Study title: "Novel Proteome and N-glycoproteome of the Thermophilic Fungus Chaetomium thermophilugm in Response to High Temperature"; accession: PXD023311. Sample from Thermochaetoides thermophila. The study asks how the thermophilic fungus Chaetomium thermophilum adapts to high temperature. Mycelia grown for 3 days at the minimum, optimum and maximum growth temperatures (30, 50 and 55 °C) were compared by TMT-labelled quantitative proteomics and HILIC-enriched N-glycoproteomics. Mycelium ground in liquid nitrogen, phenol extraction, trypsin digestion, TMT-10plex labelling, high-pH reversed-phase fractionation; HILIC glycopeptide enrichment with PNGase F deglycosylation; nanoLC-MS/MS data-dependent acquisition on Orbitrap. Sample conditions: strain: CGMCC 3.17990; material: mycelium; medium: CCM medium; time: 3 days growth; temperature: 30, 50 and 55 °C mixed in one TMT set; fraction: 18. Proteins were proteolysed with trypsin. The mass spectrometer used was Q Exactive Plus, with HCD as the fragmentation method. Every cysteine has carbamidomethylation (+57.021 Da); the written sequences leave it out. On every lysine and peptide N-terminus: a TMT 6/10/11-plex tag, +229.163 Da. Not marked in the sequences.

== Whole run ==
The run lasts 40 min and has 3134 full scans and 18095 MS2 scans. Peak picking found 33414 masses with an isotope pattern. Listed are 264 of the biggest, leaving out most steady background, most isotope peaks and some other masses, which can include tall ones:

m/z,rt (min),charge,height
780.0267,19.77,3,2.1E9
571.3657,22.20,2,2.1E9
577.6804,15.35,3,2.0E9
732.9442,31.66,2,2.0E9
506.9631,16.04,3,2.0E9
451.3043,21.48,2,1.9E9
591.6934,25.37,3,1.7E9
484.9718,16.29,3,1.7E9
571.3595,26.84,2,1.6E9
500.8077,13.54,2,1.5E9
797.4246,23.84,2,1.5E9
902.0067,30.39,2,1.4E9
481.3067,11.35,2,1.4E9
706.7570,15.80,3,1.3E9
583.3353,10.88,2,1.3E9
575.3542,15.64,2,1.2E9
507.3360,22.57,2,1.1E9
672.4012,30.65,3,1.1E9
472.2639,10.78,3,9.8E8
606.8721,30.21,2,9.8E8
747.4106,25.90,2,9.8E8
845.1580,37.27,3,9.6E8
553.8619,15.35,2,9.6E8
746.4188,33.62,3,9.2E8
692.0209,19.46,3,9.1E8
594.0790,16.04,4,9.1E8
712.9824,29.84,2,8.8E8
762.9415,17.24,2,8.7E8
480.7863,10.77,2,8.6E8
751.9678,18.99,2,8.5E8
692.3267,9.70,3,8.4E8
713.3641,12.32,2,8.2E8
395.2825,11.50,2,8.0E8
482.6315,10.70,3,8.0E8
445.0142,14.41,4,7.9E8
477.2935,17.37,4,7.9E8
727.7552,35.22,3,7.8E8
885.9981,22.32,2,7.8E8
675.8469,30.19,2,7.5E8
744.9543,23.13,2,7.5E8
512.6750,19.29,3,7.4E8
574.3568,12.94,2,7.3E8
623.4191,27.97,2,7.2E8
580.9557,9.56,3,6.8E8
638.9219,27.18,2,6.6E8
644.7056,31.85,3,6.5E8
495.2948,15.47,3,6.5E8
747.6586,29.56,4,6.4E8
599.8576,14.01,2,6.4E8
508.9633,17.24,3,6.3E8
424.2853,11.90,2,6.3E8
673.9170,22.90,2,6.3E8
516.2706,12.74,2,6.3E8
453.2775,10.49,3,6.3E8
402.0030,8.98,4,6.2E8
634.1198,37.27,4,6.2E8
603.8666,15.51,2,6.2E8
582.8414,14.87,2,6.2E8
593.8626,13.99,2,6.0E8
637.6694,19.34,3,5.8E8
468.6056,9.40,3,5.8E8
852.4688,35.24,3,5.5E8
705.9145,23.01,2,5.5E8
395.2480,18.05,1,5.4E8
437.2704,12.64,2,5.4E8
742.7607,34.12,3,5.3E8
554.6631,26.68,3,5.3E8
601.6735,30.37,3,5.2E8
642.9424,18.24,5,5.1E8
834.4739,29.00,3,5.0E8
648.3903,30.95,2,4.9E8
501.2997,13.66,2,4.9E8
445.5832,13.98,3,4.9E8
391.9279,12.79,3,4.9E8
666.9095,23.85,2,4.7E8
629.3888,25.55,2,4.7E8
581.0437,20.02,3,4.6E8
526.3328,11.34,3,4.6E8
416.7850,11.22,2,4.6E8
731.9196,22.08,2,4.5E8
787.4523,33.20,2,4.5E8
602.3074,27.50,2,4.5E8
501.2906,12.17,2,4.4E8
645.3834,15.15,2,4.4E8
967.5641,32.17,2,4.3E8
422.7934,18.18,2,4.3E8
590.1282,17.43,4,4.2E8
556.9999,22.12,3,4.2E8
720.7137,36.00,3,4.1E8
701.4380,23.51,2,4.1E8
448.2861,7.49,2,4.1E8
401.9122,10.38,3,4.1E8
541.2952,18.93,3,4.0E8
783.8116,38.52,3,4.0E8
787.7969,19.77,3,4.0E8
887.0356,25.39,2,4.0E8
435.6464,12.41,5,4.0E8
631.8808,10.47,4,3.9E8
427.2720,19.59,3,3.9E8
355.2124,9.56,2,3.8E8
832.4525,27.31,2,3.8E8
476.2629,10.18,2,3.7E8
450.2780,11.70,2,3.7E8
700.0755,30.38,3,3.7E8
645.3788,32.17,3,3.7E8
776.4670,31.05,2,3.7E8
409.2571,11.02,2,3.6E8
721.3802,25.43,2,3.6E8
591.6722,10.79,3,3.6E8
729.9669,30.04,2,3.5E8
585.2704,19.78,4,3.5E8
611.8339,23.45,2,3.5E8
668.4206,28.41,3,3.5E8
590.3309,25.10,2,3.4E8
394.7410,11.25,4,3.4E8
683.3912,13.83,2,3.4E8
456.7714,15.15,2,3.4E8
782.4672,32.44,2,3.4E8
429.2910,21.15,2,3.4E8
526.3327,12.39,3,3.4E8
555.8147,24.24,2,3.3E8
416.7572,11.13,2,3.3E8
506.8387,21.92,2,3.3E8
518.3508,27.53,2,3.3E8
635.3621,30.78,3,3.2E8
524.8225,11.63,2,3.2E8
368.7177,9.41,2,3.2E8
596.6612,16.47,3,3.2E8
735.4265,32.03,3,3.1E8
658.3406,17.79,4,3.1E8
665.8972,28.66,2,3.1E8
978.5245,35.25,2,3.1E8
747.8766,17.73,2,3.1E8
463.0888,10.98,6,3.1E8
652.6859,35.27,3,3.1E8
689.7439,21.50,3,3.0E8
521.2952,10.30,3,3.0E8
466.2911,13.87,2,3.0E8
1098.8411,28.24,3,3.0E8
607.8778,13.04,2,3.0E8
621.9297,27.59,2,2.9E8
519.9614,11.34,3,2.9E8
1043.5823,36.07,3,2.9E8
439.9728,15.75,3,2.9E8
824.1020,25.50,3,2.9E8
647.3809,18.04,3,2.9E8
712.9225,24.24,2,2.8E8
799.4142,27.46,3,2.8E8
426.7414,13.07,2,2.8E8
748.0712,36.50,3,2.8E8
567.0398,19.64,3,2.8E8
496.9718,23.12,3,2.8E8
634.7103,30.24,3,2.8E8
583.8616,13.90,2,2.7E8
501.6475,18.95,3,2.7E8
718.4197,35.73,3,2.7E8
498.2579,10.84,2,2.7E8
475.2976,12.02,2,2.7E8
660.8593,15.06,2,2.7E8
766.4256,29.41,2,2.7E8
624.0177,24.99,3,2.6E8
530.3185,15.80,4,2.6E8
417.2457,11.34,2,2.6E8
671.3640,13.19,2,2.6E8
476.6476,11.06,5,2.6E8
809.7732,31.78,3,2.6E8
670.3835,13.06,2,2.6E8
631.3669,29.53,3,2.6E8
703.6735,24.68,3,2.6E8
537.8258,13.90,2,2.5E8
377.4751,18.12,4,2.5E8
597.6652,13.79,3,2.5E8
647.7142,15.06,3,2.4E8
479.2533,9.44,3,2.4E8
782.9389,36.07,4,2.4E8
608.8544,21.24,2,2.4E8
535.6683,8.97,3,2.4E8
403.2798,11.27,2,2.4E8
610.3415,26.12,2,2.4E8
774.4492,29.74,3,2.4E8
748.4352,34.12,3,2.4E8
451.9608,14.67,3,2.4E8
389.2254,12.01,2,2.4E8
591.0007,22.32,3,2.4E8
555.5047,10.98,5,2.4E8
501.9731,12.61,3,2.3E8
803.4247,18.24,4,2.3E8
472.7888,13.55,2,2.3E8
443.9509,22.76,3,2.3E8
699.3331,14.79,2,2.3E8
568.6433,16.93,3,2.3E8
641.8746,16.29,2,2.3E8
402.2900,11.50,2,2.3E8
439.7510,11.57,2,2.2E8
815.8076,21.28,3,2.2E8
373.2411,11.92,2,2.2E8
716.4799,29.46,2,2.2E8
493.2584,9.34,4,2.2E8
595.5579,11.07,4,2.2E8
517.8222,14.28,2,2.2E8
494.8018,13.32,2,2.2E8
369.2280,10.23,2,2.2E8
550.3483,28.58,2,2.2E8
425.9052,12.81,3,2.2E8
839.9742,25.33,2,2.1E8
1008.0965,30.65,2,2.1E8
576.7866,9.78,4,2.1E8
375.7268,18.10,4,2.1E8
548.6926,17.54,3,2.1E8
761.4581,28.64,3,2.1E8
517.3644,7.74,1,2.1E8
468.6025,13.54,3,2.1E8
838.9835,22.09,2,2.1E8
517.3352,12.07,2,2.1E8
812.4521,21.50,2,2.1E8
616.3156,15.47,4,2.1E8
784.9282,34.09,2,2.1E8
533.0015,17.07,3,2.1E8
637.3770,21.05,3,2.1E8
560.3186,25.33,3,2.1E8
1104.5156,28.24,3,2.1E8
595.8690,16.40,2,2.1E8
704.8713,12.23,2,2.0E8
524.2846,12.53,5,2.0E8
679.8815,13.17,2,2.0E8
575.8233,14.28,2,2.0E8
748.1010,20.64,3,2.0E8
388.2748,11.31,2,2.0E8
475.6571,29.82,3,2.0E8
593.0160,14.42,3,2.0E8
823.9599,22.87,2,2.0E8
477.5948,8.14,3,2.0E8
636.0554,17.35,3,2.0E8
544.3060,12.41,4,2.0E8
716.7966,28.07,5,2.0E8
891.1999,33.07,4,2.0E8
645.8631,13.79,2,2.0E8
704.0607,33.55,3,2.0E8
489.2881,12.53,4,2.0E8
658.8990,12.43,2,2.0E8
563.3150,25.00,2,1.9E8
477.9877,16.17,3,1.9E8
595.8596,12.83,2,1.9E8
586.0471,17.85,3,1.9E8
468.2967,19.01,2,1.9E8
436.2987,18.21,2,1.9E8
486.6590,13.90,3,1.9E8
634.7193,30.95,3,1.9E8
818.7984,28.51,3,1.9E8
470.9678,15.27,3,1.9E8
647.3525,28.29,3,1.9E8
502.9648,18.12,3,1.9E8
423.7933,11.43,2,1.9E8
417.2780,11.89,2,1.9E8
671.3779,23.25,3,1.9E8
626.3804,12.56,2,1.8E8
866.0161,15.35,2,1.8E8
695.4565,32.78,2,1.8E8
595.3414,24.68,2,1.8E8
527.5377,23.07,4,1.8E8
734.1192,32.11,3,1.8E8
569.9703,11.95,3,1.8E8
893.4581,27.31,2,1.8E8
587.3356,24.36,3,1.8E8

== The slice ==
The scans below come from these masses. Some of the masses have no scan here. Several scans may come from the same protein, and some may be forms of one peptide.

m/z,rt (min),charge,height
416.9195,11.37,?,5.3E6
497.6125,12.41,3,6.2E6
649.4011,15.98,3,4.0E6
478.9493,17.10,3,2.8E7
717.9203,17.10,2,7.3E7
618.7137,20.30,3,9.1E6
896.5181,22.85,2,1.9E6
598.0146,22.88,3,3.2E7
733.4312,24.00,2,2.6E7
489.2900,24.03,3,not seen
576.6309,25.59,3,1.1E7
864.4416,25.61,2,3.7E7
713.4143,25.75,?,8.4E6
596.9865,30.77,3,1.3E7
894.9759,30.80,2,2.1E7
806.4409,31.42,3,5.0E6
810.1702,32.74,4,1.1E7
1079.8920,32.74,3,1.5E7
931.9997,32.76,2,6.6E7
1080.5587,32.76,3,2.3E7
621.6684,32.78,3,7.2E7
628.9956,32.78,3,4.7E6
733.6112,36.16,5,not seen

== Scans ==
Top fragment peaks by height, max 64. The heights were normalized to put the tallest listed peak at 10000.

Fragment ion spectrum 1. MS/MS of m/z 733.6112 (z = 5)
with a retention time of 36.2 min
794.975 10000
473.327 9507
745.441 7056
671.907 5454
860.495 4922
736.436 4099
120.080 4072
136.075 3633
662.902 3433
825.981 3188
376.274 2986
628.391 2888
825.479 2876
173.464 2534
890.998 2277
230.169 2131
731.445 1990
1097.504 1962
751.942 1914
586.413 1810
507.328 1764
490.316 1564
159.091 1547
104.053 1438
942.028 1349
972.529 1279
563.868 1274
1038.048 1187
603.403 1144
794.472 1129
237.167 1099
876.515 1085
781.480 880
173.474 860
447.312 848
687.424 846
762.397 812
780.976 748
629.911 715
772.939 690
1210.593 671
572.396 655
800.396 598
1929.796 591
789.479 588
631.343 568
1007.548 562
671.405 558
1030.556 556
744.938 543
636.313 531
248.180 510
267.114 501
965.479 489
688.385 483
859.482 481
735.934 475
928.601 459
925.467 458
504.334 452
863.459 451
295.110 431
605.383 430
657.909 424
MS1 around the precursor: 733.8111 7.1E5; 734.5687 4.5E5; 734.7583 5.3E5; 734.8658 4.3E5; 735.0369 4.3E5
Peptide call: KNIAQLESFVMYMFEDDKTVIPK with an M+1 precursor
P(correct): 99%
Protein: Palmitoyl-protein thioesterase 1 (CTHT_0037260, G0S7W8, Chaetomium thermophilum)
Assignments: [(104.053, "imm(M)"), (120.080, "imm(F)"), (136.075, "imm(Y)"), (230.169, "cleaved tag"), (237.167, "y2++"), (267.114, "internal MY-CO"), (295.110, "internal MY"), (376.274, "y1"), (473.327, "y2"), (507.328, "b5++"), (563.868, "b6++"), (572.396, "y6++"), (586.413, "y3"), (628.391, "b7++"), (629.911, "y7++"), (662.902, "b8-H2O++"), (671.907, "b8++"), (687.424, "y8++"), (736.436, "b9-H2O++"), (745.441, "b9++"), (751.942, "y9++"), (794.975, "b10++"), (825.479, "y10++"), (825.981, "y10++ isotope"), (860.495, "b11++"), (890.998, "y11++"), (942.028, "b12++"), (972.529, "y12++"), (1007.548, "b13++"), (1038.048, "y13++")]

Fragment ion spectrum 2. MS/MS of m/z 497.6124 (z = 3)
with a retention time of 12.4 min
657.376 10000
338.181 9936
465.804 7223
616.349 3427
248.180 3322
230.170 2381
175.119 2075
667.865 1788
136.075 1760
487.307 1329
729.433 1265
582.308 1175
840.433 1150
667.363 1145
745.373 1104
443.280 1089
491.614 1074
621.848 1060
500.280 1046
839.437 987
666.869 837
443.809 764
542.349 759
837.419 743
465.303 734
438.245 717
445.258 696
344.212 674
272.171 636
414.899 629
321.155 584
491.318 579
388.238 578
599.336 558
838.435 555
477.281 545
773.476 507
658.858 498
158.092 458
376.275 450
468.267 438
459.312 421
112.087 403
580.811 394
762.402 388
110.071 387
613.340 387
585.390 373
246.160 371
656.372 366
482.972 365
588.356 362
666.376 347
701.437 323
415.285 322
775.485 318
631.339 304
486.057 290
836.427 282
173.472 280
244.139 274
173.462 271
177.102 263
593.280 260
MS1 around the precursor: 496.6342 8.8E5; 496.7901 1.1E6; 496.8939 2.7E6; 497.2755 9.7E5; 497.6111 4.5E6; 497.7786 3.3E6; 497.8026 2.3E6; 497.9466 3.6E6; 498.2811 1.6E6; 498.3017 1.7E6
Peptide call: TGVELYNGRPR
P(correct): 99%
Protein: Uncharacterized protein (CTHT_0035800, G0S715, Chaetomium thermophilum)
Assignments: [(112.087, "imm(R-NH3)"), (136.075, "imm(Y)"), (158.092, "y1-NH3"), (175.119, "y1"), (230.170, "cleaved tag"), (272.171, "y2"), (388.238, "b2"), (438.245, "y7++"), (459.312, "a3"), (468.267, "y4-NH3"), (487.307, "b3"), (491.614, "precursor-H2O+++"), (580.811, "y10++"), (582.308, "y5-NH3"), (588.356, "a4"), (599.336, "y5"), (616.349, "b4"), (658.858, "b10++"), (701.437, "a5"), (729.433, "b5"), (745.373, "y6-NH3"), (762.402, "y6")]

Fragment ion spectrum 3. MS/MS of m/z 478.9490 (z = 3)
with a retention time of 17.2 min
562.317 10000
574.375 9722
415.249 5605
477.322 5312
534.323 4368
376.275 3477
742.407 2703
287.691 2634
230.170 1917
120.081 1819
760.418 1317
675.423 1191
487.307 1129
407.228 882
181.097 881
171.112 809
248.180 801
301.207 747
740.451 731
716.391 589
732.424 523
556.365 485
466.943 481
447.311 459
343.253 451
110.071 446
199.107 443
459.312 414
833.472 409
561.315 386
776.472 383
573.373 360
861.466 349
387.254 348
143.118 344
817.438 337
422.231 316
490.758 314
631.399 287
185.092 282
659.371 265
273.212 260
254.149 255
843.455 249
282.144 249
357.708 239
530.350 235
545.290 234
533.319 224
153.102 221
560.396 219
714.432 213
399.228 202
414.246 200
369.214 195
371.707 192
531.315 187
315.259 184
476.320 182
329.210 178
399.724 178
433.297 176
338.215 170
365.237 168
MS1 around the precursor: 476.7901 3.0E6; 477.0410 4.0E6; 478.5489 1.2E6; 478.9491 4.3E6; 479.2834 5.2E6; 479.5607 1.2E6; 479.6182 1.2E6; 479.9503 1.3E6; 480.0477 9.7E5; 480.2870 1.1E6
Peptide call: ANFPTTPTK
P(correct): 99%
Protein: Uncharacterized protein (CTHT_0035800, G0S715, Chaetomium thermophilum)
Assignments: [(120.081, "imm(F)"), (171.112, "internal PT-CO"), (181.097, "internal PT-H2O"), (199.107, "internal PT"), (230.170, "cleaved tag"), (273.212, "a1"), (287.691, "y3++"), (301.207, "b1"), (329.210, "y4-H2O++"), (338.215, "y4++"), (376.275, "y1"), (387.254, "a2"), (415.249, "b2"), (459.312, "y2-H2O"), (477.322, "y2"), (534.323, "a3"), (545.290, "b3-NH3"), (556.365, "y3-H2O"), (562.317, "b3"), (574.375, "y3"), (659.371, "b4"), (675.423, "y4"), (732.424, "a5"), (742.407, "b5-H2O"), (760.418, "b5"), (776.472, "y5"), (833.472, "a6"), (843.455, "b6-H2O"), (861.466, "b6")]

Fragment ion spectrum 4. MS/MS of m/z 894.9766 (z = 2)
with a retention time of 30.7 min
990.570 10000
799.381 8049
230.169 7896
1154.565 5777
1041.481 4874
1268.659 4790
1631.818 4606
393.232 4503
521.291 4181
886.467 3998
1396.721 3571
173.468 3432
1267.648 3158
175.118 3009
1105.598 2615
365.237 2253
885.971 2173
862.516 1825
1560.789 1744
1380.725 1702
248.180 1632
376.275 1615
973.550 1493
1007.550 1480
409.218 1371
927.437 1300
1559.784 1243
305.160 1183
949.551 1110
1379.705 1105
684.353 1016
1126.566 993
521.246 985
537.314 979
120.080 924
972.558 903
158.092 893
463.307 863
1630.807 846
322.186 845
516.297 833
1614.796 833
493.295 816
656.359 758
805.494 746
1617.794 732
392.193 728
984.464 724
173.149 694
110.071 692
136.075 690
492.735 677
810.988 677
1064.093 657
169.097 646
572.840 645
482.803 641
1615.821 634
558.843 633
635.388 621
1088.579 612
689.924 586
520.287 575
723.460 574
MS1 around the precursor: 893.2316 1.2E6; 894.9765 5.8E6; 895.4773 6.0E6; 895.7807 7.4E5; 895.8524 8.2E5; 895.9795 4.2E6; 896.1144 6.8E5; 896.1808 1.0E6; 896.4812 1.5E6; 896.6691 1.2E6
Peptide call: YQYDQGGLLLSFR
P(correct): 99%
Protein: Uncharacterized protein (CTHT_0035800, G0S715, Chaetomium thermophilum)
Assignments: [(120.080, "imm(F)"), (136.075, "imm(Y)"), (158.092, "y1-NH3"), (175.118, "y1"), (230.169, "cleaved tag"), (305.160, "y2-NH3"), (322.186, "y2"), (365.237, "a1"), (392.193, "y3-NH3"), (393.232, "b1"), (409.218, "y3"), (493.295, "a2"), (521.291, "b2"), (635.388, "y5"), (656.359, "a3"), (684.353, "b3"), (799.381, "b4"), (805.494, "y7"), (862.516, "y8"), (885.971, "precursor-H2O++"), (886.467, "precursor-NH3++"), (927.437, "b5"), (972.558, "y9-H2O"), (973.550, "y9-NH3"), (984.464, "b6"), (990.570, "y9"), (1041.481, "b7"), (1088.579, "y10-NH3"), (1105.598, "y10"), (1126.566, "a8"), (1154.565, "b8"), (1267.648, "b9"), (1268.659, "y11"), (1380.725, "b10"), (1396.721, "y12")]

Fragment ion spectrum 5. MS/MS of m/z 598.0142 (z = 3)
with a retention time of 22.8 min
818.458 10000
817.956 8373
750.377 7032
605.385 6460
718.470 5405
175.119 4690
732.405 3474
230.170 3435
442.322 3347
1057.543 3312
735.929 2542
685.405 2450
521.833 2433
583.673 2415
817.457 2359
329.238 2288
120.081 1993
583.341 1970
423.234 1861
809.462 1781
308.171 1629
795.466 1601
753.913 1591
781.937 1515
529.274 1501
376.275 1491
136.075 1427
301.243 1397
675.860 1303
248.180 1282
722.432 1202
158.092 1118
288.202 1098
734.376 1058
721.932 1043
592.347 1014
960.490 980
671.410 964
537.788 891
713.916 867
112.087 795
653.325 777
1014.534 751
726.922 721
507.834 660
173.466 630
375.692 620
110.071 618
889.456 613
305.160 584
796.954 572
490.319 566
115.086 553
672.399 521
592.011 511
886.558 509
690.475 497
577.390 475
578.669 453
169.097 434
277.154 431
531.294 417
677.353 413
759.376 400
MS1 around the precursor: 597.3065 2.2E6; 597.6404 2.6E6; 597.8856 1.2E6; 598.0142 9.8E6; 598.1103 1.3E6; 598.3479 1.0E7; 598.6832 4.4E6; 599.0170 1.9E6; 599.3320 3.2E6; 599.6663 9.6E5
Peptide call: VIYLPARPTETFR
P(correct): 99%
Protein: Uncharacterized protein (CTHT_0040760, G0SA25, Chaetomium thermophilum)
Assignments: [(112.087, "imm(R-NH3)"), (120.081, "imm(F)"), (136.075, "imm(Y)"), (158.092, "y1-NH3"), (169.097, "internal PA"), (175.119, "y1"), (230.170, "cleaved tag"), (277.154, "internal IY"), (301.243, "a1"), (305.160, "y2-NH3"), (329.238, "b1"), (375.692, "y6++"), (423.234, "y3"), (442.322, "b2"), (521.833, "b7++"), (529.274, "y9-NH3++"), (537.788, "y9++"), (577.390, "a3"), (592.011, "precursor-H2O+++"), (592.347, "precursor-H2O+++ isotope"), (605.385, "b3"), (653.325, "y5"), (675.860, "y11++"), (685.405, "b10++"), (690.475, "a4"), (718.470, "b4"), (726.922, "b11-H2O++"), (732.405, "y12++"), (735.929, "b11++"), (750.377, "y6"), (809.462, "b12++"), (886.558, "b6"), (889.456, "y7-NH3"), (960.490, "y8-NH3"), (1057.543, "y9-NH3")]

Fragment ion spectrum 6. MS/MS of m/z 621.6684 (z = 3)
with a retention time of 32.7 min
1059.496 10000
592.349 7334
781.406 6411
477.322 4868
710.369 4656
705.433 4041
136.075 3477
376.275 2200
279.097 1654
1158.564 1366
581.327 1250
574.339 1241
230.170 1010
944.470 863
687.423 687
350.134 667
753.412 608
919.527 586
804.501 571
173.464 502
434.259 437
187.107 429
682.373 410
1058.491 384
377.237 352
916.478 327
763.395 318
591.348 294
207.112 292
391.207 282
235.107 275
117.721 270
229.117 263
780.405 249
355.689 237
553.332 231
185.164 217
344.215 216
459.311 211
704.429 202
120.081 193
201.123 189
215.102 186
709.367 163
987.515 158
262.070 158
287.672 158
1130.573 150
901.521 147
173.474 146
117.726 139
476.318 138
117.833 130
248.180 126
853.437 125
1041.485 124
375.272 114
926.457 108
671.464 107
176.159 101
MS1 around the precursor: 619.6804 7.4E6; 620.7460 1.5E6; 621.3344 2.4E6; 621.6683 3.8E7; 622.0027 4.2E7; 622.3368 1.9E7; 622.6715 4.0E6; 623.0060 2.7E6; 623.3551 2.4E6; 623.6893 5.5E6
Peptide call: FGFEAYDVLDTK
P(correct): 99%
Protein: N-acetyltransferase-like protein (CTHT_0055410, G0SC02, Chaetomium thermophilum)
Assignments: [(120.081, "imm(F)"), (136.075, "imm(Y)"), (187.107, "internal DV-CO"), (201.123, "internal LD-CO"), (207.112, "internal AY-CO"), (215.102, "internal DV"), (229.117, "internal LD"), (230.170, "cleaved tag"), (235.107, "internal AY"), (279.097, "internal YD"), (287.672, "y3-H2O++"), (344.215, "y4-H2O++"), (350.134, "internal AYD"), (376.275, "y1"), (377.237, "b1"), (434.259, "b2"), (459.311, "y2-H2O"), (477.322, "y2"), (553.332, "a3"), (574.339, "y3-H2O"), (581.327, "b3"), (592.349, "y3"), (682.373, "a4"), (687.423, "y4-H2O"), (705.433, "y4"), (710.369, "b4"), (753.412, "a5"), (763.395, "b5-H2O"), (781.406, "b5"), (804.501, "y5"), (901.521, "y6-H2O"), (916.478, "a6"), (919.527, "y6"), (926.457, "b6-H2O"), (944.470, "b6"), (1041.485, "b7-H2O"), (1059.496, "b7"), (1130.573, "a8"), (1158.564, "b8")]

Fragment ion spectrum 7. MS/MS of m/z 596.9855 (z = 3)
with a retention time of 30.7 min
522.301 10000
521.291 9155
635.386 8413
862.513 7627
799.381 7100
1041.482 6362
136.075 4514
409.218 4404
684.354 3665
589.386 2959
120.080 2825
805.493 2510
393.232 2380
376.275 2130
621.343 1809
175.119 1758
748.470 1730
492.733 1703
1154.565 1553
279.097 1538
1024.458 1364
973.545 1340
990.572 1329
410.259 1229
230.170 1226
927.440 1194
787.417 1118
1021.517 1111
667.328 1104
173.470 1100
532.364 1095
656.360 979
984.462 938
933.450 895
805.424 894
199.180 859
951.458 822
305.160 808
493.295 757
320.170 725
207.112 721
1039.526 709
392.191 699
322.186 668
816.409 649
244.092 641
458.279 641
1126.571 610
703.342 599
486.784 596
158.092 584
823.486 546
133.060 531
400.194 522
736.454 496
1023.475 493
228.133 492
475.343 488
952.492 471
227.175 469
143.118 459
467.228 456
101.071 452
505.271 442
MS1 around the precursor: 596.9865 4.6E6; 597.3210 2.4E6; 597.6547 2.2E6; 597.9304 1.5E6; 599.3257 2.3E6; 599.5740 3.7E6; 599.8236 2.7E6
Same neutral mass as scan 4, at another charge and at about the same time. The peaks in common include that scan's b8, y1, y2, y3, y5, y7, y8 and y9.
Peptide call: YQYDQGGLLLSFR
P(correct): 99%
Protein: Uncharacterized protein (CTHT_0035800, G0S715, Chaetomium thermophilum)
Assignments: [(101.071, "imm(Q)"), (120.080, "imm(F)"), (136.075, "imm(Y)"), (158.092, "y1-NH3"), (175.119, "y1"), (199.180, "internal LL-CO"), (227.175, "internal LL"), (228.133, "internal GGL"), (230.170, "cleaved tag"), (244.092, "internal DQ"), (279.097, "internal YD"), (305.160, "y2-NH3"), (322.186, "y2"), (392.191, "y3-NH3"), (393.232, "b1"), (409.218, "y3"), (486.784, "y9-H2O++"), (493.295, "a2"), (505.271, "y4-NH3"), (521.291, "b2"), (522.301, "y4"), (635.386, "y5"), (656.360, "a3"), (667.328, "b3-NH3"), (684.354, "b3"), (748.470, "y6"), (799.381, "b4"), (805.493, "y7"), (862.513, "y8"), (927.440, "b5"), (973.545, "y9-NH3"), (984.462, "b6"), (990.572, "y9"), (1023.475, "b7-H2O"), (1024.458, "b7-NH3"), (1041.482, "b7"), (1126.571, "a8"), (1154.565, "b8")]

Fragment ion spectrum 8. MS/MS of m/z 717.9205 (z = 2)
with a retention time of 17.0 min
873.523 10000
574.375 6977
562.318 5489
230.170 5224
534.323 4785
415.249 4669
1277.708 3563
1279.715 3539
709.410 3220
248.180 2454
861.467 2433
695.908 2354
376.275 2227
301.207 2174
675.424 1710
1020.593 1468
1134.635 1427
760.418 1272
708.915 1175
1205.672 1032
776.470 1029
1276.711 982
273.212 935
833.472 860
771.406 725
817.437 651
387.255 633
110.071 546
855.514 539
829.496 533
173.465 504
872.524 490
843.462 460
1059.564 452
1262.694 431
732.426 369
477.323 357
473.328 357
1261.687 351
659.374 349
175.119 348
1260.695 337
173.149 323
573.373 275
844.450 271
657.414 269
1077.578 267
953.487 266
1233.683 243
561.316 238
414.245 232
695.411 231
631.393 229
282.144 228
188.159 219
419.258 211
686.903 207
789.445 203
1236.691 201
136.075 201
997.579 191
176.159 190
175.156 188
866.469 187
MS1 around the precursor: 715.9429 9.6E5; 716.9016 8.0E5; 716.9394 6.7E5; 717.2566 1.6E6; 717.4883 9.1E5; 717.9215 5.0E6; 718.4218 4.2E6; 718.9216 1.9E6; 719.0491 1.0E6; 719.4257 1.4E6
Same neutral mass as scan 3, at another charge and at about the same time. The peaks in common include scan 3's b4, b5, b6, y1, y2, y3, y4 and y5.
Peptide call: ANFPTTPTK
P(correct): 99%
Protein: Uncharacterized protein (CTHT_0035800, G0S715, Chaetomium thermophilum)
Assignments: [(230.170, "cleaved tag"), (273.212, "a1"), (301.207, "b1"), (376.275, "y1"), (387.255, "a2"), (415.249, "b2"), (477.323, "y2"), (534.323, "a3"), (562.318, "b3"), (574.375, "y3"), (657.414, "y4-H2O"), (659.374, "b4"), (675.424, "y4"), (708.915, "precursor-H2O++"), (709.410, "precursor-NH3++"), (732.426, "a5"), (760.418, "b5"), (776.470, "y5"), (833.472, "a6"), (843.462, "b6-H2O"), (855.514, "y6-H2O"), (861.467, "b6"), (873.523, "y6"), (1020.593, "y7"), (1059.564, "b8"), (1134.635, "y8")]

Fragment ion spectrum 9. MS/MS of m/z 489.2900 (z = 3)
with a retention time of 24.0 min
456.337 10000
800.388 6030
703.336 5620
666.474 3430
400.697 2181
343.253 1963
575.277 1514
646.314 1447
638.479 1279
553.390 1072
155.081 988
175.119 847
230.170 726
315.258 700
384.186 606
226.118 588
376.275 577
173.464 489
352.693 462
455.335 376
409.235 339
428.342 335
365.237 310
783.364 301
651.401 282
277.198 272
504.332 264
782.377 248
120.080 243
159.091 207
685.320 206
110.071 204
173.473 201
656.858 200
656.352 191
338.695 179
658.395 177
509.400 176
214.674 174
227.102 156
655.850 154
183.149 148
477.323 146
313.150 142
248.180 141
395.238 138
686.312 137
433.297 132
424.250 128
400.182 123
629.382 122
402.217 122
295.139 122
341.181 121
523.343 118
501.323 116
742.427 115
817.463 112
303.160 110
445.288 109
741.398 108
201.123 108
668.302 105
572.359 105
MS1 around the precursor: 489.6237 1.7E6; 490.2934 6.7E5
Peptide call: IIPIPGASSPER
P(correct): 99%
Protein: NADP-dependent oxidoreductase domain-containing protein (CTHT_0067010, G0SGN7, Chaetomium thermophilum)
Assignments: [(155.081, "internal PG"), (175.119, "y1"), (226.118, "internal PGA"), (227.102, "internal PE"), (230.170, "cleaved tag"), (313.150, "internal PGAS"), (315.258, "a1"), (343.253, "b1"), (384.186, "y3-NH3"), (400.182, "internal PGASS"), (400.697, "y8++"), (428.342, "a2"), (456.337, "b2"), (553.390, "b3"), (575.277, "y5"), (638.479, "a4"), (646.314, "y6"), (666.474, "b4"), (685.320, "y7-H2O"), (686.312, "y7-NH3"), (703.336, "y7"), (782.377, "y8-H2O"), (783.364, "y8-NH3"), (800.388, "y8")]

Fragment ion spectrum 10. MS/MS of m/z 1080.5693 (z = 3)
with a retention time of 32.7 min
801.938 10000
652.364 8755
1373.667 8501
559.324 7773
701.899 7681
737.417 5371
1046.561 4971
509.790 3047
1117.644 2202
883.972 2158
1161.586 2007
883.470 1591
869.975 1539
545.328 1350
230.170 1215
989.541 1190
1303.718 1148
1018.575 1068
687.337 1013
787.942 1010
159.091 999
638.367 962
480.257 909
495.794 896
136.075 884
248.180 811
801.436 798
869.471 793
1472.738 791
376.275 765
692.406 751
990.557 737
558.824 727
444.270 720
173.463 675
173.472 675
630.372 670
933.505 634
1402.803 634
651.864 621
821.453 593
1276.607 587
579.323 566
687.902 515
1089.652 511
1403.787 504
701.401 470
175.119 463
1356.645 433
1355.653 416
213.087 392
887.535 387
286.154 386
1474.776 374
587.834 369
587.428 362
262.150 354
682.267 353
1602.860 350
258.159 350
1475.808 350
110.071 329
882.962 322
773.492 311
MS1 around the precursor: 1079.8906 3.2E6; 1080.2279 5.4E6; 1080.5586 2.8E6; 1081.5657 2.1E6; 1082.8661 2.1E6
Peptide call: KGENMVWVAEYVPDDGPAEIVAFSR with an M+2 precursor
P(correct): 90%
Protein: N-acetyltransferase-like protein (CTHT_0055410, G0SC02, Chaetomium thermophilum)
Assignments: [(136.075, "imm(Y)"), (159.091, "imm(W)"), (175.119, "y1"), (213.087, "internal PD"), (230.170, "cleaved tag"), (258.159, "internal VW-CO"), (262.150, "y2"), (286.154, "internal VW"), (444.270, "b4++"), (480.257, "y4"), (509.790, "b5++"), (559.324, "b6++"), (579.323, "y5"), (587.428, "b1"), (652.364, "b7++"), (687.337, "y13++"), (692.406, "y6"), (701.899, "b8++"), (737.417, "b9++"), (773.492, "b3"), (801.938, "b10++"), (821.453, "y7"), (883.470, "b11++"), (883.972, "b11++ isotope"), (887.535, "b4"), (989.541, "y9"), (1018.575, "b5"), (1046.561, "y10"), (1089.652, "a6"), (1117.644, "b6"), (1161.586, "y11"), (1276.607, "y12"), (1303.718, "b7"), (1355.653, "y13-H2O"), (1356.645, "y13-NH3"), (1373.667, "y13"), (1472.738, "y14"), (1602.860, "b10")]

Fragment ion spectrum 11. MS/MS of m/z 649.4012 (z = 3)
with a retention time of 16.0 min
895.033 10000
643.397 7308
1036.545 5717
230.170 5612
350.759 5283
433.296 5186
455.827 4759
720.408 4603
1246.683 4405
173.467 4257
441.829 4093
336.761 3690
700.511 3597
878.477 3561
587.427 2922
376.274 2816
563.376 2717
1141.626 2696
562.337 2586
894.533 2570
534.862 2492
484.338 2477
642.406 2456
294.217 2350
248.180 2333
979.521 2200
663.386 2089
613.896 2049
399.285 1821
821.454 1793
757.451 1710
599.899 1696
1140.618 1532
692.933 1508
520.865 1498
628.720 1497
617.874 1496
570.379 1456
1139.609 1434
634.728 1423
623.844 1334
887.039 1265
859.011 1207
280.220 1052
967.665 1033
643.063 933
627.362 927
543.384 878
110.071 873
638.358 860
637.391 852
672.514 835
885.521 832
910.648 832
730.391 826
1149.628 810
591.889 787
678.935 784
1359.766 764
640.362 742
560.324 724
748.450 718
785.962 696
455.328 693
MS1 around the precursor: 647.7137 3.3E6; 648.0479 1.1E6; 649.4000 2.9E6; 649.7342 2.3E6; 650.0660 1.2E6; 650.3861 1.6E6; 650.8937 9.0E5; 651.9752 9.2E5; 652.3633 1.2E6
Peptide call: KIPIGTGTGTEGK
P(correct): 99%
Protein: CCZ1/INTU/HSP4 first Longin domain-containing protein (CTHT_0050970, G0SD94, Chaetomium thermophilum)
Assignments: [(230.170, "cleaved tag"), (294.217, "b1++"), (350.759, "b2++"), (376.274, "y1"), (399.285, "b3++"), (433.296, "y2"), (455.827, "b4++"), (484.338, "b5++"), (534.862, "b6++"), (562.337, "y3"), (563.376, "b7++"), (587.427, "b1"), (613.896, "b8++"), (623.844, "y11++"), (642.406, "b9++"), (643.397, "precursor-H2O+++"), (663.386, "y4"), (672.514, "a2"), (692.933, "b10++"), (700.511, "b2"), (720.408, "y5"), (748.450, "b11-H2O++"), (757.451, "b11++"), (785.962, "b12++"), (821.454, "y6"), (878.477, "y7"), (910.648, "b4"), (967.665, "b5"), (979.521, "y8"), (1036.545, "y9"), (1149.628, "y10"), (1246.683, "y11"), (1359.766, "y12")]

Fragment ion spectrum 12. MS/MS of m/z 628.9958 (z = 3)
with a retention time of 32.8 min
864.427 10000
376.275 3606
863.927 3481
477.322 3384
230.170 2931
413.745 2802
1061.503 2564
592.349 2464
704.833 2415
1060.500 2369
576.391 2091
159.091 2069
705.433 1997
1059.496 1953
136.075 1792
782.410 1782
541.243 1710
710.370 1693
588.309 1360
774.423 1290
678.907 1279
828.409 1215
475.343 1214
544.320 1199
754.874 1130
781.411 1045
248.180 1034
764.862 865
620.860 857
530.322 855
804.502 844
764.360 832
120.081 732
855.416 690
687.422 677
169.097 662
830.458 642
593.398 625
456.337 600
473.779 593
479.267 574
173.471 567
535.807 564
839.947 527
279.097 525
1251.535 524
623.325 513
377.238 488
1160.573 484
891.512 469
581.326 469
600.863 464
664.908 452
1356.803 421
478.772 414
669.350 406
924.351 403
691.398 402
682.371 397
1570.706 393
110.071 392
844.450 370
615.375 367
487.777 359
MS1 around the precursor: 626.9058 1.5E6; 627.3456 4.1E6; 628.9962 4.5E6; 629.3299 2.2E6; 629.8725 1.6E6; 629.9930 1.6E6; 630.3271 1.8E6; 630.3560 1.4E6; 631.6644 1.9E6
Against scan 6, the neutral mass is about 21.98 Da heavier. The peaks in common include scan 6's b3, b4, b5, y1, y2, y3, y4 and y5.
Peptide call: FGFEAYDVLDTK + a sodium ion in place of a proton (+21.982 Da) (site open)
P(correct): 90%
Protein: N-acetyltransferase-like protein (CTHT_0055410, G0SC02, Chaetomium thermophilum)
Assignments: [(120.081, "imm(F)"), (136.075, "imm(Y)"), (230.170, "cleaved tag"), (376.275, "y1"), (377.238, "b1"), (477.322, "y2"), (581.326, "b3"), (588.309, "y8++"), (592.349, "y3"), (623.325, "precursor-NH3+++"), (682.371, "a4"), (687.422, "y4-H2O"), (705.433, "y4"), (710.370, "b4"), (754.874, "y11++"), (781.411, "b5"), (804.502, "y5")]

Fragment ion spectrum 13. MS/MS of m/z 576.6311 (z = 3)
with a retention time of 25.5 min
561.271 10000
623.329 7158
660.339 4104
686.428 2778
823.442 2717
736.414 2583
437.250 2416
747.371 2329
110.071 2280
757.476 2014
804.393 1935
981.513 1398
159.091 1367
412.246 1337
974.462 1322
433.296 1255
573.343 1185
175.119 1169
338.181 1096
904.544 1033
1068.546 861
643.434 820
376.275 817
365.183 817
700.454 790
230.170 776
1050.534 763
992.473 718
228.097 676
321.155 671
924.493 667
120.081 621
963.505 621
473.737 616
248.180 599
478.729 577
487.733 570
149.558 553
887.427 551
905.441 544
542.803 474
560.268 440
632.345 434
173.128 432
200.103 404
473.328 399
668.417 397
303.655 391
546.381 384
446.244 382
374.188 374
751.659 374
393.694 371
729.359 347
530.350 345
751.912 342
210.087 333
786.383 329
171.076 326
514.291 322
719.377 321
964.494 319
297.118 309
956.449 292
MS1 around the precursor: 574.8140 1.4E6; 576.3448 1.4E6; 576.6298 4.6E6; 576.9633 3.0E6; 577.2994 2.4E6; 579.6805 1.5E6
Peptide call: DTDVSGTSLWVYR
P(correct): 99%
Protein: Uncharacterized protein (CTHT_0035800, G0S715, Chaetomium thermophilum)
Assignments: [(159.091, "imm(W)"), (175.119, "y1"), (230.170, "cleaved tag"), (303.655, "y4-NH3++"), (321.155, "y2-NH3"), (338.181, "y2"), (437.250, "y3"), (446.244, "b2"), (561.271, "b3"), (623.329, "y4"), (632.345, "a4"), (660.339, "b4"), (719.377, "a5"), (729.359, "b5-H2O"), (736.414, "y5"), (747.371, "b5"), (786.383, "b6-H2O"), (804.393, "b6"), (823.442, "y6"), (887.427, "b7-H2O"), (905.441, "b7"), (924.493, "y7"), (963.505, "y8-H2O"), (964.494, "y8-NH3"), (974.462, "b8-H2O"), (981.513, "y8"), (992.473, "b8"), (1050.534, "y9-H2O"), (1068.546, "y9")]
Looks chimeric with: ELTIHFGGPLGK, 3+, precursor 576.35. Ions: y1 376.275, y2 433.296, y3 546.381, b3 573.343, y4 643.434, b4 686.428, y5 700.454, y6 757.476, y7 904.544

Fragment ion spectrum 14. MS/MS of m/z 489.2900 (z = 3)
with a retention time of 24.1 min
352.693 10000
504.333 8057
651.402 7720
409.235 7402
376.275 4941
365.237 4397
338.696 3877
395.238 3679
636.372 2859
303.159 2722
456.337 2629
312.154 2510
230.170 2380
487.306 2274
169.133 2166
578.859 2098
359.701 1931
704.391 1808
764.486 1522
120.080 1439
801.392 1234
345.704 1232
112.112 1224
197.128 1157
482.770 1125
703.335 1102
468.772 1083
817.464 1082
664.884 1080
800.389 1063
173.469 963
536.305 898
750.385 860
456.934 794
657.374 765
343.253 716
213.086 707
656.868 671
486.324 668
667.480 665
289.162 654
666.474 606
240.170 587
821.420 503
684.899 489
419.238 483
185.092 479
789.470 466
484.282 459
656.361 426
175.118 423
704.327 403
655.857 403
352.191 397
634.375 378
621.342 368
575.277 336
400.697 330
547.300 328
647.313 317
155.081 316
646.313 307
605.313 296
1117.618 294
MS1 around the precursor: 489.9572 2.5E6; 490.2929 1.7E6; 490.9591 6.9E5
Same precursor as scan 9 and at about the same time. Shared peaks include that scan's b2, b4, y1, y5, y6, y7, y8 and y8++.
Peptide call: IIPIPGASSPER
P(correct): 90%
Protein: NADP-dependent oxidoreductase domain-containing protein (CTHT_0067010, G0SGN7, Chaetomium thermophilum)
Assignments: [(175.118, "y1"), (230.170, "cleaved tag"), (343.253, "b1"), (400.697, "y8++"), (456.337, "b2"), (575.277, "y5"), (646.313, "y6"), (666.474, "b4"), (703.335, "y7"), (800.389, "y8")]

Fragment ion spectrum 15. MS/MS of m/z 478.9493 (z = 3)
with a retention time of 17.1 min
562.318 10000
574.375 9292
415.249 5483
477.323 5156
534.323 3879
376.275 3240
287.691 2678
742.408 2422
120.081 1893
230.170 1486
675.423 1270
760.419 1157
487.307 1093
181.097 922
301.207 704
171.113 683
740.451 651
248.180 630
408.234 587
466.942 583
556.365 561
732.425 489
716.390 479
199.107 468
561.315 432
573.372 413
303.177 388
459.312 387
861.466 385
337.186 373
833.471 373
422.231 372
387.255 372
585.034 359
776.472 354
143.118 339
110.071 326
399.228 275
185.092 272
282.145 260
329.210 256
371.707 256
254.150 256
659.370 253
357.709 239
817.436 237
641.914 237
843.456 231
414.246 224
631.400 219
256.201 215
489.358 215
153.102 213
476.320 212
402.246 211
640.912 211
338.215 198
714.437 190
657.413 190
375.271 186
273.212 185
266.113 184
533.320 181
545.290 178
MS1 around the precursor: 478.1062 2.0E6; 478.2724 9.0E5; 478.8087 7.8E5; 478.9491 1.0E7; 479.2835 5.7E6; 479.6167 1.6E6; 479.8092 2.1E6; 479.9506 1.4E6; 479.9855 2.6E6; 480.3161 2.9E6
The same neutral mass as scan 8, at another charge and at about the same time. The peaks in common include that scan's b4, b5, b6, y1, y2, y3, y4 and y5.
Peptide call: ANFPTTPTK
P(correct): 99%
Protein: Uncharacterized protein (CTHT_0035800, G0S715, Chaetomium thermophilum)
Assignments: [(120.081, "imm(F)"), (171.113, "internal PT-CO"), (181.097, "internal PT-H2O"), (199.107, "internal PT"), (230.170, "cleaved tag"), (273.212, "a1"), (287.691, "y3++"), (301.207, "b1"), (329.210, "y4-H2O++"), (338.215, "y4++"), (376.275, "y1"), (387.255, "a2"), (415.249, "b2"), (459.312, "y2-H2O"), (477.323, "y2"), (534.323, "a3"), (545.290, "b3-NH3"), (556.365, "y3-H2O"), (562.318, "b3"), (574.375, "y3"), (657.413, "y4-H2O"), (659.370, "b4"), (675.423, "y4"), (732.425, "a5"), (742.408, "b5-H2O"), (760.419, "b5"), (776.472, "y5"), (833.471, "a6"), (843.456, "b6-H2O"), (861.466, "b6")]

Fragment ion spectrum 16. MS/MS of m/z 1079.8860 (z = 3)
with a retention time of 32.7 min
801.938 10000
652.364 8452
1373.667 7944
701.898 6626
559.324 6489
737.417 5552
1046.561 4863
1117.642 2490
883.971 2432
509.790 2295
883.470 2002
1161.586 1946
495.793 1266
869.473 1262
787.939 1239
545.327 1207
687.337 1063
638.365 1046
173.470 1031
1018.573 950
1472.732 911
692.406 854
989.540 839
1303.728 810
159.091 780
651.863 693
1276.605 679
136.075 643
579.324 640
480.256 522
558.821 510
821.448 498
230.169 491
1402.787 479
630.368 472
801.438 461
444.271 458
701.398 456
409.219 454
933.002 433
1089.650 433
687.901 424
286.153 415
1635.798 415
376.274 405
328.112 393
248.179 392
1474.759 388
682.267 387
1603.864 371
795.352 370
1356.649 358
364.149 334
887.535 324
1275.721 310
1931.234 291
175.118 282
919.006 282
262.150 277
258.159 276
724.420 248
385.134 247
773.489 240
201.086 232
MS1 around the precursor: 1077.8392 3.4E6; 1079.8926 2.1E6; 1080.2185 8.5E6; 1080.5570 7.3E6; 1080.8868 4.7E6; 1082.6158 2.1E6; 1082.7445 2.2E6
Peptide call: KGENMVWVAEYVPDDGPAEIVAFSR
P(correct): 99%
Protein: N-acetyltransferase-like protein (CTHT_0055410, G0SC02, Chaetomium thermophilum)
Assignments: [(136.075, "imm(Y)"), (159.091, "imm(W)"), (175.118, "y1"), (201.086, "internal AE"), (230.169, "cleaved tag"), (258.159, "internal VW-CO"), (262.150, "y2"), (286.153, "internal VW"), (328.112, "internal PDD"), (364.149, "internal AEY"), (385.134, "internal PDDG"), (409.219, "y3"), (444.271, "b4++"), (480.256, "y4"), (509.790, "b5++"), (559.324, "b6++"), (579.324, "y5"), (652.364, "b7++"), (687.337, "y13++"), (692.406, "y6"), (701.898, "b8++"), (737.417, "b9++"), (773.489, "b3"), (801.938, "b10++"), (821.448, "y7"), (883.470, "b11++"), (883.971, "b11++ isotope"), (887.535, "b4"), (933.002, "b12++"), (989.540, "y9"), (1018.573, "b5"), (1046.561, "y10"), (1089.650, "a6"), (1117.642, "b6"), (1161.586, "y11"), (1275.721, "a7"), (1276.605, "y12"), (1303.728, "b7"), (1356.649, "y13-NH3"), (1373.667, "y13"), (1402.787, "b8"), (1472.732, "y14"), (1635.798, "y15")]

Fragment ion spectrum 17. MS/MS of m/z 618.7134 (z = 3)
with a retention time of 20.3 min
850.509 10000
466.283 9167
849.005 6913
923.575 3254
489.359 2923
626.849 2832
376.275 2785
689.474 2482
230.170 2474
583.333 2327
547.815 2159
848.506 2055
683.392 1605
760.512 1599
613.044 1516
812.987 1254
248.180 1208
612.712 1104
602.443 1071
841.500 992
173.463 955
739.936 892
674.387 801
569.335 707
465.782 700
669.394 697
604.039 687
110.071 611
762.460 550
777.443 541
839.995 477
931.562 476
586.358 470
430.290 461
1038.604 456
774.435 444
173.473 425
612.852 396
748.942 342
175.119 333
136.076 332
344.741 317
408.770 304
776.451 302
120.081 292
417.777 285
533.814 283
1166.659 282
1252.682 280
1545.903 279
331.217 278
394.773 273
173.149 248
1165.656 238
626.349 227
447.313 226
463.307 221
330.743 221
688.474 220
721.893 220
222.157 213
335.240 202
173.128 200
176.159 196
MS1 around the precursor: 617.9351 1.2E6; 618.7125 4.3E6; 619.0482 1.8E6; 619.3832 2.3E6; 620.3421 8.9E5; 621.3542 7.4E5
Peptide call: TKQDYASILK
P(correct): 99%
Protein: Elongation factor 1-gamma-like protein (CTHT_0067860, G0SGX0, Chaetomium thermophilum)
Assignments: [(136.076, "imm(Y)"), (230.170, "cleaved tag"), (331.217, "b1"), (344.741, "b2++"), (376.275, "y1"), (408.770, "b3++"), (466.283, "b4++"), (489.359, "y2"), (547.815, "b5++"), (583.333, "b6++"), (602.443, "y3"), (612.712, "precursor-H2O+++"), (613.044, "precursor-NH3+++"), (626.849, "b7++"), (674.387, "b8-H2O++"), (683.392, "b8++"), (688.474, "b2"), (689.474, "y4"), (739.936, "b9++"), (760.512, "y5"), (762.460, "y9++"), (923.575, "y6"), (931.562, "b4"), (1038.604, "y7"), (1165.656, "b6"), (1166.659, "y8"), (1252.682, "b7")]

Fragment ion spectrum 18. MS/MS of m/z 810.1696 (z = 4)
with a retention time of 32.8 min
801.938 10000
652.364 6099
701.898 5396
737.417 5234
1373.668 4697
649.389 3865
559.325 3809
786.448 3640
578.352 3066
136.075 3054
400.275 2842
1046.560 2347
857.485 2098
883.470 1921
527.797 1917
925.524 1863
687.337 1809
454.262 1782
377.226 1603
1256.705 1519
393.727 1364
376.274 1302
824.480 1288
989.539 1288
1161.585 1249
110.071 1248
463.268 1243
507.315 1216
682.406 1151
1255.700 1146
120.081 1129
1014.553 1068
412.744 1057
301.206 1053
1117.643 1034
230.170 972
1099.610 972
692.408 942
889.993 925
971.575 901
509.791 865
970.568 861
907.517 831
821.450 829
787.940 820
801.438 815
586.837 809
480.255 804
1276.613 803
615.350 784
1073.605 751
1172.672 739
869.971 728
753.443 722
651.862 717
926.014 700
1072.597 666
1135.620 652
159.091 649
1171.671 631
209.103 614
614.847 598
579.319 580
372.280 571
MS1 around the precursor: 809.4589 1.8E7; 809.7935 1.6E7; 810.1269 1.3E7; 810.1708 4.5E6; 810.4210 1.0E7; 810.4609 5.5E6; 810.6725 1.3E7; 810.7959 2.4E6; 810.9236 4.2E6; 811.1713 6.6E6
Same neutral mass as scan 16, in a different charge state and at about the same time. The peaks in common include that scan's y6, y7, y9, y10, y11, y12, y13 and y13++.
Peptide call: KGENMVWVAEYVPDDGPAEIVAFSR
P(correct): 99%
Protein: N-acetyltransferase-like protein (CTHT_0055410, G0SC02, Chaetomium thermophilum)
Assignments: [(120.081, "imm(F)"), (136.075, "imm(Y)"), (159.091, "imm(W)"), (230.170, "cleaved tag"), (480.255, "y4"), (509.791, "b5++"), (559.325, "b6++"), (579.319, "y5"), (652.364, "b7++"), (687.337, "y13++"), (692.408, "y6"), (701.898, "b8++"), (737.417, "b9++"), (801.938, "b10++"), (821.450, "y7"), (883.470, "b11++"), (989.539, "y9"), (1046.560, "y10"), (1117.643, "b6"), (1161.585, "y11"), (1276.613, "y12"), (1373.668, "y13")]
Looks chimeric with: AVPANAATFVGVELAHAAMK, 3+, precursor 809.46. Ions: y1 376.274, b2 400.275, y2 507.315, y3 578.352, y4 649.389, b5 682.406, b6 753.443, y5 786.448, b7 824.480, y6 857.485, b8 925.524, y7 970.568, b9 1072.597, y8 1099.610, b10 1171.671, y10 1255.700

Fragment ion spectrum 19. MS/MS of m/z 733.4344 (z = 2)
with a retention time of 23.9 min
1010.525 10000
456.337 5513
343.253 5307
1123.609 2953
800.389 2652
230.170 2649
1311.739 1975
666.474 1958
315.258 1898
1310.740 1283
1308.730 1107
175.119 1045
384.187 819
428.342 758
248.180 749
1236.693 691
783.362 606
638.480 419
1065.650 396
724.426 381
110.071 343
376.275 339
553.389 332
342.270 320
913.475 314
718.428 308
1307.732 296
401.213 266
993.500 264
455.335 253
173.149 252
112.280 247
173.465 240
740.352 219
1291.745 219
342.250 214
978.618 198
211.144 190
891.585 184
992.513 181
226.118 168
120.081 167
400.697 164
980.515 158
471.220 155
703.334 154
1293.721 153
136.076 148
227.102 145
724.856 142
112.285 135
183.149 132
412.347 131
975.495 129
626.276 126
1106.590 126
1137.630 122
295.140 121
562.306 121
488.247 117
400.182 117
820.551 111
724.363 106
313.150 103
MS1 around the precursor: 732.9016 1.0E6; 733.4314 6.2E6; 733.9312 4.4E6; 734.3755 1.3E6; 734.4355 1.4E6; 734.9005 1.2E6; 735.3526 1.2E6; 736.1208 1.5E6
Same neutral mass as scan 9, in a different charge state and at about the same time. Recurring here: that scan's b1, b2, b3, b4, y1, y7, y8 and y8++.
Peptide call: IIPIPGASSPER
P(correct): 99%
Protein: NADP-dependent oxidoreductase domain-containing protein (CTHT_0067010, G0SGN7, Chaetomium thermophilum)
Assignments: [(175.119, "y1"), (183.149, "internal IP-CO"), (211.144, "internal IP"), (226.118, "internal PGA"), (227.102, "internal PE"), (230.170, "cleaved tag"), (313.150, "internal PGAS"), (315.258, "a1"), (343.253, "b1"), (384.187, "y3-NH3"), (400.182, "internal PGASS"), (400.697, "y8++"), (401.213, "y3"), (428.342, "a2"), (456.337, "b2"), (471.220, "y4-NH3"), (488.247, "y4"), (553.389, "b3"), (562.306, "y11++"), (638.480, "a4"), (666.474, "b4"), (703.334, "y7"), (724.426, "precursor-H2O++"), (783.362, "y8-NH3"), (800.389, "y8"), (820.551, "b6"), (891.585, "b7"), (913.475, "y9"), (978.618, "b8"), (992.513, "y10-H2O"), (993.500, "y10-NH3"), (1010.525, "y10"), (1065.650, "b9"), (1106.590, "y11-NH3"), (1123.609, "y11"), (1291.745, "b11")]

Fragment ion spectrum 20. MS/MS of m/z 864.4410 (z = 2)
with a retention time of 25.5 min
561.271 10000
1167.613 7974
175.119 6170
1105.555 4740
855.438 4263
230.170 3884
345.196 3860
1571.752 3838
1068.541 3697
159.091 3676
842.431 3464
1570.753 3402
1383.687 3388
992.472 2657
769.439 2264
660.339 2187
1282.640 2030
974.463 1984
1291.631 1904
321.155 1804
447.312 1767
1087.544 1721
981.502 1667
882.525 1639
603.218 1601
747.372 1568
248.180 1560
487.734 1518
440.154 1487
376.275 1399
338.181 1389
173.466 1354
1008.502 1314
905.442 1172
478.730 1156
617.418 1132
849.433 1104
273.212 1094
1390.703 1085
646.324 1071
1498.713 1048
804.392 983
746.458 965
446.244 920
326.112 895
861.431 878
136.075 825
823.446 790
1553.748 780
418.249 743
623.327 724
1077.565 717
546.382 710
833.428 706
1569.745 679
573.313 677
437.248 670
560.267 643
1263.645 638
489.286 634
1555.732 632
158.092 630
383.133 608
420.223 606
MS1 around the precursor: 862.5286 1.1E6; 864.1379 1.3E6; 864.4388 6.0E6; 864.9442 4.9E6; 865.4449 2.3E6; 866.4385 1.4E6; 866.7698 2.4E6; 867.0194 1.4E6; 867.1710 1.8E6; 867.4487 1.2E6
The same neutral mass as scan 13, in a different charge state and at about the same time. The peaks in common include that scan's b7, b8, y1, y2, y3, y4, y6 and y9.
Peptide call: DTDVSGTSLWVYR
P(correct): 99%
Protein: Uncharacterized protein (CTHT_0035800, G0S715, Chaetomium thermophilum)
Assignments: [(136.075, "imm(Y)"), (158.092, "y1-NH3"), (159.091, "imm(W)"), (175.119, "y1"), (230.170, "cleaved tag"), (321.155, "y2-NH3"), (338.181, "y2"), (345.196, "b1"), (418.249, "a2"), (420.223, "y3-NH3"), (437.248, "y3"), (446.244, "b2"), (561.271, "b3"), (623.327, "y4"), (660.339, "b4"), (747.372, "b5"), (804.392, "b6"), (823.446, "y6"), (855.438, "precursor-H2O++"), (905.442, "b7"), (974.463, "b8-H2O"), (992.472, "b8"), (1068.541, "y9"), (1077.565, "a9"), (1087.544, "b9-H2O"), (1105.555, "b9"), (1167.613, "y10"), (1263.645, "a10"), (1282.640, "y11"), (1291.631, "b10"), (1383.687, "y12"), (1390.703, "b11")]

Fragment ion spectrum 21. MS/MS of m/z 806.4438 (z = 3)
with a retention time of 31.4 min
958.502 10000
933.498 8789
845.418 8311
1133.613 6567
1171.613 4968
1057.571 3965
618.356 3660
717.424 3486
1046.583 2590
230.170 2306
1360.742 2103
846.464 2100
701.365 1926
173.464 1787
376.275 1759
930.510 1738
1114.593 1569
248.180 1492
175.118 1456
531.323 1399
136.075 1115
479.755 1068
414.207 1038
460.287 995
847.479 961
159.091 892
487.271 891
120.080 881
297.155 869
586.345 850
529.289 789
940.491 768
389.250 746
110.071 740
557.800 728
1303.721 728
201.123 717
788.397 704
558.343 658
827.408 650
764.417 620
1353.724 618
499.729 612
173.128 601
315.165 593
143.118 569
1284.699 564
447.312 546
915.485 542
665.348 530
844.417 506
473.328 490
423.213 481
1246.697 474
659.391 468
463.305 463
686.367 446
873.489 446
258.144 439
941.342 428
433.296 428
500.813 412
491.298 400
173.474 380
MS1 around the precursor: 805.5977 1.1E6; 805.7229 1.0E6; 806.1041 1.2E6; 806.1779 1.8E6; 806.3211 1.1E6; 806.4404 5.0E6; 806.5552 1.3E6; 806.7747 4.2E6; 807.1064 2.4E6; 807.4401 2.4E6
Peptide call: EQVDSGLVGGISLSEVSAATLR
P(correct): 90%
Protein: NADP-dependent oxidoreductase domain-containing protein (CTHT_0067010, G0SGN7, Chaetomium thermophilum)
Assignments: [(173.128, "internal IS-CO"), (175.118, "y1"), (201.123, "internal IS"), (230.170, "cleaved tag"), (258.144, "internal SGL"), (315.165, "internal GGIS"), (389.250, "y3"), (460.287, "y4"), (487.271, "b2"), (531.323, "y5"), (558.343, "a3"), (618.356, "y6"), (701.365, "b4"), (717.424, "y7"), (788.397, "b5"), (827.408, "b6-H2O"), (845.418, "b6"), (846.464, "y8"), (915.485, "y9-H2O"), (930.510, "a7"), (933.498, "y9"), (940.491, "b7-H2O"), (958.502, "b7"), (1046.583, "y10"), (1057.571, "b8"), (1114.593, "b9"), (1133.613, "y11"), (1171.613, "b10"), (1246.697, "y12"), (1284.699, "b11"), (1303.721, "y13"), (1353.724, "b12-H2O"), (1360.742, "y14")]

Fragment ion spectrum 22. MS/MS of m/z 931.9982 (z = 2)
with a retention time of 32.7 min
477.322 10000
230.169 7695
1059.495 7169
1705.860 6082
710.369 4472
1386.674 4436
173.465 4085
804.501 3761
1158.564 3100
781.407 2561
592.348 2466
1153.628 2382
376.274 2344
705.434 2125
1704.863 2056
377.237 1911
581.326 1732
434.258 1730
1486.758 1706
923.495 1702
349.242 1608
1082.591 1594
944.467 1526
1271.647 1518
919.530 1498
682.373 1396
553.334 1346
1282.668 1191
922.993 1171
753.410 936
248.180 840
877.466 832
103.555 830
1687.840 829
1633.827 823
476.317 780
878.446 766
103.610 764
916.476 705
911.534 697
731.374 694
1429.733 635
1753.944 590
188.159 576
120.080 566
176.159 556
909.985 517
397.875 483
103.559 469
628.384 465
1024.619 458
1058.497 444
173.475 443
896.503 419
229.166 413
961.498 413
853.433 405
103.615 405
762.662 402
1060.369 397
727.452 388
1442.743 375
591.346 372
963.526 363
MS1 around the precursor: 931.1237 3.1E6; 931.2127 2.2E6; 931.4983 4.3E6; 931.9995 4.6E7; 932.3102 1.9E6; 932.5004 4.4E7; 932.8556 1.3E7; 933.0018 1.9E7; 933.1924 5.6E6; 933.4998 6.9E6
The same neutral mass as scan 6, in a different charge state and at about the same time. Recurring here: that scan's b7, b8, y1, y2, y3, y4, y5 and y6.
Peptide call: FGFEAYDVLDTK
P(correct): 99%
Protein: N-acetyltransferase-like protein (CTHT_0055410, G0SC02, Chaetomium thermophilum)
Assignments: [(120.080, "imm(F)"), (230.169, "cleaved tag"), (349.242, "a1"), (376.274, "y1"), (377.237, "b1"), (434.258, "b2"), (477.322, "y2"), (553.334, "a3"), (581.326, "b3"), (592.348, "y3"), (682.373, "a4"), (705.434, "y4"), (710.369, "b4"), (753.410, "a5"), (781.407, "b5"), (804.501, "y5"), (916.476, "a6"), (919.530, "y6"), (922.993, "precursor-H2O++"), (923.495, "precursor-H2O++ isotope"), (944.467, "b6"), (1059.495, "b7"), (1082.591, "y7"), (1153.628, "y8"), (1158.564, "b8"), (1271.647, "b9"), (1282.668, "y9"), (1386.674, "b10"), (1429.733, "y10"), (1486.758, "y11")]

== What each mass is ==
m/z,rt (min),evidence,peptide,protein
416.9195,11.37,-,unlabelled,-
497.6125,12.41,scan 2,TGVELYNGRPR,Uncharacterized protein (G0S715)
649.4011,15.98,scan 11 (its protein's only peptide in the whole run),KIPIGTGTGTEGK,CCZ1/INTU/HSP4 first Longin domain-containing protein (G0SD94) (rests on one peptide)
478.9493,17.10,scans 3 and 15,ANFPTTPTK,Uncharacterized protein (G0S715)
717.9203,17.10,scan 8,ANFPTTPTK,Uncharacterized protein (G0S715)
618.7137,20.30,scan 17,TKQDYASILK,Elongation factor 1-gamma-like protein (G0SGX0)
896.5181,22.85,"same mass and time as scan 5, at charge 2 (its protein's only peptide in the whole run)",VIYLPARPTETFR,Uncharacterized protein (G0SA25) (rests on one peptide)
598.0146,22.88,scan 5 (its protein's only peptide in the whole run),VIYLPARPTETFR,Uncharacterized protein (G0SA25) (rests on one peptide)
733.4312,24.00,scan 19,IIPIPGASSPER,NADP-dependent oxidoreductase domain-containing protein (G0SGN7)
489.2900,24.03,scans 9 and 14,IIPIPGASSPER,NADP-dependent oxidoreductase domain-containing protein (G0SGN7)
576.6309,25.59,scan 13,DTDVSGTSLWVYR,Uncharacterized protein (G0S715)
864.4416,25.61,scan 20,DTDVSGTSLWVYR,Uncharacterized protein (G0S715)
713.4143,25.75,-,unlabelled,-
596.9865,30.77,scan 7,YQYDQGGLLLSFR,Uncharacterized protein (G0S715)
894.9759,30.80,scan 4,YQYDQGGLLLSFR,Uncharacterized protein (G0S715)
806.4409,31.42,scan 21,EQVDSGLVGGISLSEVSAATLR,NADP-dependent oxidoreductase domain-containing protein (G0SGN7)
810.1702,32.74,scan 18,KGENMVWVAEYVPDDGPAEIVAFSR,N-acetyltransferase-like protein (G0SC02)
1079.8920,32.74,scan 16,KGENMVWVAEYVPDDGPAEIVAFSR,N-acetyltransferase-like protein (G0SC02)
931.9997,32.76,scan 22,FGFEAYDVLDTK,N-acetyltransferase-like protein (G0SC02)
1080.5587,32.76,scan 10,KGENMVWVAEYVPDDGPAEIVAFSR with an M+2 precursor,N-acetyltransferase-like protein (G0SC02)
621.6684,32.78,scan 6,FGFEAYDVLDTK,N-acetyltransferase-like protein (G0SC02)
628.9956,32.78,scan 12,"FGFEAYDVLDTK, carrying a sodium ion in place of a proton (+21.982 Da) at an undetermined site",N-acetyltransferase-like protein (G0SC02)
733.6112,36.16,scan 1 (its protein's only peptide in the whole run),KNIAQLESFVMYMFEDDKTVIPK with an M+1 precursor,Palmitoyl-protein thioesterase 1 (G0S7W8) (rests on one peptide)

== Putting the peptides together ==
- Scans 2, 3, 4, 7, 8, 13, 15 and 20: 4 peptides of Uncharacterized protein (CTHT_0035800, G0S715, Chaetomium thermophilum). These scans cover residues 66-78, 80-88, 98-108 and 140-152 of its 207 residues.
- Scans 6, 10, 12, 16, 18 and 22: 2 peptides of N-acetyltransferase-like protein (CTHT_0055410, G0SC02, Chaetomium thermophilum). These scans cover residues 67-91 and 197-208 of its 253 residues.
- Scans 9, 14, 19 and 21: 2 peptides of NADP-dependent oxidoreductase domain-containing protein (CTHT_0067010, G0SGN7, Chaetomium thermophilum). These scans cover residues 140-161 and 278-289 of its 333 residues.